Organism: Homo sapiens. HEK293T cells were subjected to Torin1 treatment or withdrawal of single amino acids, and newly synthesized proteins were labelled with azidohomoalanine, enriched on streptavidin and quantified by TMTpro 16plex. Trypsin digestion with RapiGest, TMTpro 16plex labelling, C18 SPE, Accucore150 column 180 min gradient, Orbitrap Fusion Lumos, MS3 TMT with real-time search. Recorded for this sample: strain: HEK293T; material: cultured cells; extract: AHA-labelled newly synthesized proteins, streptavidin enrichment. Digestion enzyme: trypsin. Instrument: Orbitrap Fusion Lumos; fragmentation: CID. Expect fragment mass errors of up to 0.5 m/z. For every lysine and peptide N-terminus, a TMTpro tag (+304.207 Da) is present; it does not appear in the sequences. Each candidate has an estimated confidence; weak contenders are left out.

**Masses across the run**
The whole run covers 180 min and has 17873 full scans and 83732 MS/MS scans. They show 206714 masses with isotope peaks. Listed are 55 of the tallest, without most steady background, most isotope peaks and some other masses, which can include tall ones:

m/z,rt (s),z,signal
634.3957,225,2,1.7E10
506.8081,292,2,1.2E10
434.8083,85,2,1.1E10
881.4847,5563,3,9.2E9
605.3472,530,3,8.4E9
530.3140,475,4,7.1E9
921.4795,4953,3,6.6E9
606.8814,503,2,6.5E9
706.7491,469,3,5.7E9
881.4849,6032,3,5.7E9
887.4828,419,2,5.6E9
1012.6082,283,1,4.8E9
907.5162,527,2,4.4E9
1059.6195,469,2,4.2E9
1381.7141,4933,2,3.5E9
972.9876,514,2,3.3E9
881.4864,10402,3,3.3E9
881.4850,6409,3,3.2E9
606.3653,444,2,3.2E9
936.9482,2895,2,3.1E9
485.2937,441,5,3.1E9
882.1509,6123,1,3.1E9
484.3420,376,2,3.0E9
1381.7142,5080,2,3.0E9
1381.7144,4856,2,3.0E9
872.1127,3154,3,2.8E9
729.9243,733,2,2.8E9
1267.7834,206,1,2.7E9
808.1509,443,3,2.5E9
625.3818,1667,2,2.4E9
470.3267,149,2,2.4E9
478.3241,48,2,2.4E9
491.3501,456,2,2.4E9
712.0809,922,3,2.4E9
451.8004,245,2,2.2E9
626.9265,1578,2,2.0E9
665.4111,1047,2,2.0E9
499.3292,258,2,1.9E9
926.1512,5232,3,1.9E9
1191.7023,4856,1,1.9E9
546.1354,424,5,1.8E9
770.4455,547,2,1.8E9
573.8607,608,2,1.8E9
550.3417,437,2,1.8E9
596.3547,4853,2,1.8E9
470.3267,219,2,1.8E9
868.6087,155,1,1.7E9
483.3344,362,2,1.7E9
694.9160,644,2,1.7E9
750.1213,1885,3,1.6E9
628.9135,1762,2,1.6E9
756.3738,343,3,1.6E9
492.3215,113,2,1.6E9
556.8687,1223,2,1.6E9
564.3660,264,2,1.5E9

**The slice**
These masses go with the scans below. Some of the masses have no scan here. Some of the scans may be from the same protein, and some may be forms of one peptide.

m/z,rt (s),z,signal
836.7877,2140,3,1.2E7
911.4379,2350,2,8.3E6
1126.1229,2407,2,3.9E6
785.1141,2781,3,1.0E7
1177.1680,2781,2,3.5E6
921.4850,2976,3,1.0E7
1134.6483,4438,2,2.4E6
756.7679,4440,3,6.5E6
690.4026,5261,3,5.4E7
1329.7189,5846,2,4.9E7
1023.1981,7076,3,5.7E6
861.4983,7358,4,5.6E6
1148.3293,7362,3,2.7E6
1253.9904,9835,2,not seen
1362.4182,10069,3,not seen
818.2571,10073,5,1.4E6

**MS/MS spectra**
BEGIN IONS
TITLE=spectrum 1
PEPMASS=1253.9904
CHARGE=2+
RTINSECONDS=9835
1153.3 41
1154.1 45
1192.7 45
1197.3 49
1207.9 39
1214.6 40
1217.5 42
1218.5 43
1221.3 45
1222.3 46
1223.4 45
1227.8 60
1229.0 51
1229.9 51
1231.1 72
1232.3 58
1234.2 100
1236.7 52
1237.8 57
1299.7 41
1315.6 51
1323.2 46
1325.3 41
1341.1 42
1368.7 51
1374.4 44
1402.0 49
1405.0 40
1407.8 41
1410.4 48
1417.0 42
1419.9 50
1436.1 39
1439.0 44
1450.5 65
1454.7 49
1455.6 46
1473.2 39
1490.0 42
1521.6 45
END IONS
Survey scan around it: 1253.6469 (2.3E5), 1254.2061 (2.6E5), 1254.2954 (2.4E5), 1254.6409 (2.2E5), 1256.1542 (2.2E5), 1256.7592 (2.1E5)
Suggested sequence: no confident match

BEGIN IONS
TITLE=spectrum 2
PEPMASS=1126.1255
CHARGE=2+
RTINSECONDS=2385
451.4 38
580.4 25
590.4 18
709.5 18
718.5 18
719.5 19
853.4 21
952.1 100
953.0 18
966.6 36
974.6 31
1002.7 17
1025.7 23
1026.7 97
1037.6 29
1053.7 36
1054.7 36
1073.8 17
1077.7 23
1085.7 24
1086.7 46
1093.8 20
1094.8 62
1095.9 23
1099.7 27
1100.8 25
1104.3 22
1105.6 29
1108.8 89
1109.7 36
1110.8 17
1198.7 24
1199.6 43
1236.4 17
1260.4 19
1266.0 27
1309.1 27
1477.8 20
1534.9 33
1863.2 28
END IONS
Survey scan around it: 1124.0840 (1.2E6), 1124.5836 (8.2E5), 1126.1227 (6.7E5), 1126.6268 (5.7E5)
Suggested sequence: EGVQGPLNVSLSEEGK
How sure: fairly high, 90%
Next best: -
Protein: Nucleoprotein TPR (TPR, P12270)
Interpreted peaks:
- y_1, 451.4
- b_3, 590.4
- b_4, 718.5
- y_5, 853.4
- y_6, 966.6
- y_7, 1053.7
- b_8, 1099.7
- b_9, 1198.7

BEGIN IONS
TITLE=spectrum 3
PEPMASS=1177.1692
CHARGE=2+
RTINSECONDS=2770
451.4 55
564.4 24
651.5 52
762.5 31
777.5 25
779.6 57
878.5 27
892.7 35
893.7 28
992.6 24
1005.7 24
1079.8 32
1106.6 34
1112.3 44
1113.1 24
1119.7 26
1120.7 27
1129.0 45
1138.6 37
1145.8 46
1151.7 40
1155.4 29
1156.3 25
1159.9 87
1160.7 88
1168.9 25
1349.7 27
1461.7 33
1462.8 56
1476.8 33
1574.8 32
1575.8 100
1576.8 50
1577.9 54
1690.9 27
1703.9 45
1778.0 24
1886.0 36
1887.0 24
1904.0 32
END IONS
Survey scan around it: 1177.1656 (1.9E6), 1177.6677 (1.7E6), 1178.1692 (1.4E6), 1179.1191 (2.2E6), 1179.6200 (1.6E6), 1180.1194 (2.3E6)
Suggested sequence: SNASLTNNQNLIQSLK
How sure: high, 99%
Next best: -
Protein: Nucleoprotein TPR (TPR, P12270)
Interpreted peaks:
- y_1, 451.4
- y_2, 564.4
- y_3, 651.5
- y_4-17, 762.5
- b_5, 777.5
- y_4, 779.6
- b_6, 878.5
- y_5, 892.7
- b_7, 992.6
- y_6, 1005.7
- b_8, 1106.6
- y_7, 1119.7
- b_11, 1461.7
- b_12, 1574.8
- b_15-17, 1886.0
- b_15-17 isotope, 1887.0

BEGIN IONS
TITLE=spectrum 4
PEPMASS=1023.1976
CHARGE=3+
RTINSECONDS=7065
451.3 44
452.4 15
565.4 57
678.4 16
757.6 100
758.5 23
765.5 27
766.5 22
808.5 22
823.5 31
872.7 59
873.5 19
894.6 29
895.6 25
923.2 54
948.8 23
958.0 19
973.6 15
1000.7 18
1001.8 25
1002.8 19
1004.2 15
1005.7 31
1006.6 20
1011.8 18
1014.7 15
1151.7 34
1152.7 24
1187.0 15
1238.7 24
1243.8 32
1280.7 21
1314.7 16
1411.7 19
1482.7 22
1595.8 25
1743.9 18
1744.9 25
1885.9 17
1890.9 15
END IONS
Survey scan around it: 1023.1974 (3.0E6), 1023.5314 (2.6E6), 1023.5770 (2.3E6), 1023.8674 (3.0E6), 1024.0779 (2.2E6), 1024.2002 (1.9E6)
Suggested sequence: TSTSNVEQYQAMVTSLEESLNK
How sure: fairly high, 90%
Next best: -
Protein: Nucleoprotein TPR (TPR, P12270)
Interpreted peaks:
- y_1, 451.3
- y_1 isotope, 452.4
- y_2, 565.4
- y_3, 678.4
- b_11^2+, 757.6
- y_4, 765.5
- b_13^2+, 872.7
- y_5, 894.6
- b_14^2+, 923.2
- b_15-18^2+ or b_15-17^2+, 958.0
- b_8, 1151.7
- b_8 isotope, 1152.7
- b_9, 1314.7
- b_13, 1743.9

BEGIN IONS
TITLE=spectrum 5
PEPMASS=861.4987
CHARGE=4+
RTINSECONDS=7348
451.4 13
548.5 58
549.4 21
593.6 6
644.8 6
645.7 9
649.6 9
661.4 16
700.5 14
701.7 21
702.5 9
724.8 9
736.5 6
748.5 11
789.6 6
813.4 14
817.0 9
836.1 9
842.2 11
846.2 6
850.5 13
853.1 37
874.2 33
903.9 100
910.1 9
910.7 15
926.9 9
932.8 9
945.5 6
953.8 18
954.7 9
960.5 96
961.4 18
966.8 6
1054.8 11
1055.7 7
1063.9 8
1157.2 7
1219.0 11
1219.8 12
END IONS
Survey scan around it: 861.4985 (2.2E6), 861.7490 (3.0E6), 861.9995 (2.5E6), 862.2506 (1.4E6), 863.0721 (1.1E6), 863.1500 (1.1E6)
Suggested sequence: ILLSQTTGVAIPLHASSLDDVSLASTPK
How sure: fairly high, 90%
Next best: -
Protein: Nucleoprotein TPR (TPR, P12270)
Interpreted peaks:
- y_1, 451.4
- y_2, 548.5
- y_2 isotope, 549.4
- y_3, 649.6
- b_11^2+, 701.7
- y_4, 736.5
- y_5-18, 789.6
- b_15^2+, 910.7
- b_6, 960.5
- b_6 isotope, 961.4
- b_21^2+, 1219.0

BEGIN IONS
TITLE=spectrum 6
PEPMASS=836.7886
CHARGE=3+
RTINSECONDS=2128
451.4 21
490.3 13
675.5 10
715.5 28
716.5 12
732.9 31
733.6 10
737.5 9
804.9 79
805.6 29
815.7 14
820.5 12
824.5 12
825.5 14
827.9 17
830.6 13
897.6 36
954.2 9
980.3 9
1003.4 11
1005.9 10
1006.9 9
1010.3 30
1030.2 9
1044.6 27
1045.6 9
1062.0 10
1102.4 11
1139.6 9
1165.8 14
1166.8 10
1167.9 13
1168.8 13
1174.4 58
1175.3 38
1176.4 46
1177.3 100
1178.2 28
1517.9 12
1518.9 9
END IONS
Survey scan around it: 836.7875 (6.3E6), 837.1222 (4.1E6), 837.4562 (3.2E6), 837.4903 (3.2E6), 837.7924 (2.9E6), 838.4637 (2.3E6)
Suggested sequence: GQPSNKEDVDDLVSQLR
How sure: high, 99%
Next best: -
Protein: Nucleoprotein TPR (TPR, P12270)
Interpreted peaks:
- b_2, 490.3
- b_7^2+, 675.5
- y_6, 715.5
- y_6 isotope, 716.5
- b_8^2+, 732.9
- y_7, 830.6
- b_11^2+, 897.6
- b_12^2+, 954.2
- b_13^2+, 1003.4
- y_15^2+, 1010.3
- y_9, 1044.6
- y_9 isotope, 1045.6
- b_15-18^2+, 1102.4
- b_16^2+, 1167.9

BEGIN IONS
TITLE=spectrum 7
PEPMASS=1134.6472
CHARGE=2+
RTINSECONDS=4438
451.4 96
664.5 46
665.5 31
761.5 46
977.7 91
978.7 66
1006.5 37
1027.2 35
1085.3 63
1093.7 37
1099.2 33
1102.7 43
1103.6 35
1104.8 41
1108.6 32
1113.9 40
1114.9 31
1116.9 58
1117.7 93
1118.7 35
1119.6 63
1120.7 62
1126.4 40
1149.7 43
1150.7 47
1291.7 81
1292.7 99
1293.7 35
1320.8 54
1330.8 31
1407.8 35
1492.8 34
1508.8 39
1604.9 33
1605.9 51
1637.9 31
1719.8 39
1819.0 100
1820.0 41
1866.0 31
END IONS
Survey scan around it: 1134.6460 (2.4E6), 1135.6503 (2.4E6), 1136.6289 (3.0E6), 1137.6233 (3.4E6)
Suggested sequence: VEVETSGIGDSLLNVK
How sure: fairly high, 90%
Next best: -
Protein: Zinc finger CCCH domain-containing protein 11A (ZC3H11A, O75152)
Interpreted peaks:
- y_1, 451.4
- y_3, 664.5
- b_4, 761.5
- y_6, 977.7
- y_6 isotope, 978.7
- b_7, 1006.5
- b_8, 1119.6
- y_8, 1149.7
- b_10, 1291.7
- b_13, 1604.9

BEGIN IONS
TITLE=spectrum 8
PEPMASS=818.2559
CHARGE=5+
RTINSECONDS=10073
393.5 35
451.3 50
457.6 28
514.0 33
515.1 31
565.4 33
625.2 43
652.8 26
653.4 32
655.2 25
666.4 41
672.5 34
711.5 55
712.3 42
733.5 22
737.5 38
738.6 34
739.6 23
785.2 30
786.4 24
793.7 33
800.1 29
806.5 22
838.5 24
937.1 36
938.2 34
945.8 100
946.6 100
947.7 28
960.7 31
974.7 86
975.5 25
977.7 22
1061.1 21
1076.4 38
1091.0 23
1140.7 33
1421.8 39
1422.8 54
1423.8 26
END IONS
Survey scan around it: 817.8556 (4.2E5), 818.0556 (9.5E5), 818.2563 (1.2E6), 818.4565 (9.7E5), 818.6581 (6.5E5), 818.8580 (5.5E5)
Suggested sequence: GNPVLQLNPALPGVFGGPYPFGIDPIWNIATNK as its M+2 isotope
How sure: medium, 75%
Next best: GNPVLQLNPALPGVFGGPYPFGIDPIWN[Deamidated]IATNK as its M+1 isotope (very low, 5%)
Either deamidation, or the instrument picked a heavier isotope.
Protein: V-type proton ATPase 116 kDa subunit a 1 (ATP6V0A1, Q93050), if the peptide is right
Interpreted peaks under the best match:
- y_1, 451.3
- b_6^2+, 457.6
- y_2, 565.4
- b_10^2+, 655.2
- y_3, 666.4
- b_4, 672.5
- y_4, 737.5
- y_14^2+, 945.8
- b_8, 1140.7
- b_11, 1421.8

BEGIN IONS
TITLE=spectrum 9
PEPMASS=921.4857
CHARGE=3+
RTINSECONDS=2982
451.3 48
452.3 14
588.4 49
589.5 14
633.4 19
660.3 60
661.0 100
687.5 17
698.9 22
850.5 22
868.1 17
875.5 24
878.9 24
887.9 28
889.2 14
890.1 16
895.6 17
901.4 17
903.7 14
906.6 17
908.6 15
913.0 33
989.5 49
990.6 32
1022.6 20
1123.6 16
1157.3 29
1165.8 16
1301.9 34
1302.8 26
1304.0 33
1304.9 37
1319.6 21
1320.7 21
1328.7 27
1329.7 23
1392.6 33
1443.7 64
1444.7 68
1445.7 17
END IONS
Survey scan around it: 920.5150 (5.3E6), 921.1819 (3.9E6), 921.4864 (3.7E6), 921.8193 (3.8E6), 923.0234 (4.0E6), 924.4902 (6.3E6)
Suggested sequence: QAEIENPLEDPVTGDYVHK
How sure: high, 99%
Next best: -
Protein: V-type proton ATPase 116 kDa subunit a 1 (ATP6V0A1, Q93050)
Interpreted peaks:
- y_1, 451.3
- y_1 isotope, 452.3
- y_2, 588.4
- y_2 isotope, 589.5
- b_3, 633.4
- y_9^2+, 660.3
- y_3, 687.5
- y_4, 850.5
- b_5, 875.5
- y_13^2+, 887.9
- b_6, 989.5
- b_6 isotope, 990.6
- y_6, 1022.6
- y_7, 1123.6
- y_18^2+, 1165.8
- y_9, 1319.6
- y_9 isotope, 1320.7
- b_9, 1328.7
- b_9 isotope, 1329.7
- b_10, 1443.7
- b_10 isotope, 1444.7

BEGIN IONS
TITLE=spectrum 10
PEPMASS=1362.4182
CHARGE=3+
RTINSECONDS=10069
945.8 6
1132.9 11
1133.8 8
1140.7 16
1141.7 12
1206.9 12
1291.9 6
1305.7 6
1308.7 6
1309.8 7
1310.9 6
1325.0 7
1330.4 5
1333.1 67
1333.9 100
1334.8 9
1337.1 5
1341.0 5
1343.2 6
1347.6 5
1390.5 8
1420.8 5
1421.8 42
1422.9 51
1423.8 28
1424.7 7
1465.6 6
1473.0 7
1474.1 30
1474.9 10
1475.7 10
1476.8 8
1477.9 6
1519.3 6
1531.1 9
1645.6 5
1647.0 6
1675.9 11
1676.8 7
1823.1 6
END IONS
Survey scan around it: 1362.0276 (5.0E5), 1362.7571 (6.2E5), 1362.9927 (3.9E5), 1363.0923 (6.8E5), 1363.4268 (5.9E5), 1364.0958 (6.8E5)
Suggested sequence: GNPVLQLNPALPGVFGGPYPFGIDPIWNIATNK
How sure: fairly high, 90%
Next best: -
Protein: V-type proton ATPase 116 kDa subunit a 1 (ATP6V0A1, Q93050)
Interpreted peaks:
- y_18^2+, 1132.9
- b_8, 1140.7
- b_8 isotope, 1141.7
- b_23^2+, 1305.7
- b_10, 1308.7
- y_22^2+, 1333.1
- b_11, 1421.8
- a_14, 1647.0

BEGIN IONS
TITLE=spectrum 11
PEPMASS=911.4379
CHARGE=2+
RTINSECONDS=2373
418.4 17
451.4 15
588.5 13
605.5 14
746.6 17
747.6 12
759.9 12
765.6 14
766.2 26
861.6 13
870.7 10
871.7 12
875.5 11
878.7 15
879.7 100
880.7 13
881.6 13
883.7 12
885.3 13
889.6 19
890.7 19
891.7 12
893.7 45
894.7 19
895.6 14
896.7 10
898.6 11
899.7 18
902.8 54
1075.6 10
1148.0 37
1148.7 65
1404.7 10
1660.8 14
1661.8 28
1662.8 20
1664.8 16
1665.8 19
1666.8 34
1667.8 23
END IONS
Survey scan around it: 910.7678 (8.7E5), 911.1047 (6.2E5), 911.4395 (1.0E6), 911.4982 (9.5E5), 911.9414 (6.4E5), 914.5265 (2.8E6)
Suggested sequence: NENEMFSTVFSGR
How sure: low, 60%
Next best: -
Protein: V-type proton ATPase 116 kDa subunit a 1 (ATP6V0A1, Q93050), if the peptide is right
Interpreted peaks:
- precursor-18^2+, 902.8

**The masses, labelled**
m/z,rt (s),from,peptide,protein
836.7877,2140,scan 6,GQPSNKEDVDDLVSQLR,TPR
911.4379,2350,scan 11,NENEMFSTVFSGR (uncertain),"ATP6V0A1, if the peptide is right"
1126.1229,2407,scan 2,EGVQGPLNVSLSEEGK,TPR
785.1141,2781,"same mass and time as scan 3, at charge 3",SNASLTNNQNLIQSLK,TPR
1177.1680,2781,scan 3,SNASLTNNQNLIQSLK,TPR
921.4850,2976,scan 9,QAEIENPLEDPVTGDYVHK,ATP6V0A1
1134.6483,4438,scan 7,VEVETSGIGDSLLNVK,ZC3H11A
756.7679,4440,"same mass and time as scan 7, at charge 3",VEVETSGIGDSLLNVK,ZC3H11A
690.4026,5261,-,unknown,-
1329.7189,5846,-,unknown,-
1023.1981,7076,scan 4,TSTSNVEQYQAMVTSLEESLNK,TPR
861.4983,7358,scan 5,ILLSQTTGVAIPLHASSLDDVSLASTPK,TPR
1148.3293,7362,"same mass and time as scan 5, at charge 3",ILLSQTTGVAIPLHASSLDDVSLASTPK,TPR
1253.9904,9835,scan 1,unknown,-
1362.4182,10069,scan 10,GNPVLQLNPALPGVFGGPYPFGIDPIWNIATNK,ATP6V0A1
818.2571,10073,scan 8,GNPVLQLNPALPGVFGGPYPFGIDPIWNIATNK as its M+2 isotope (uncertain),"ATP6V0A1, if the peptide is right"

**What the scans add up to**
- Scans 2, 3, 4, 5 and 6: 5 peptides of Nucleoprotein TPR (TPR, P12270). These scans cover residues 616-643, 926-942, 957-978, 1176-1191 and 1385-1400 of its 2363 residues.
- Scans 9 and 10: 2 peptides of V-type proton ATPase 116 kDa subunit a 1 (ATP6V0A1, Q93050). These scans cover residues 199-217 and 496-528 of its 837 residues. Scans 8 and 11 may belong here too.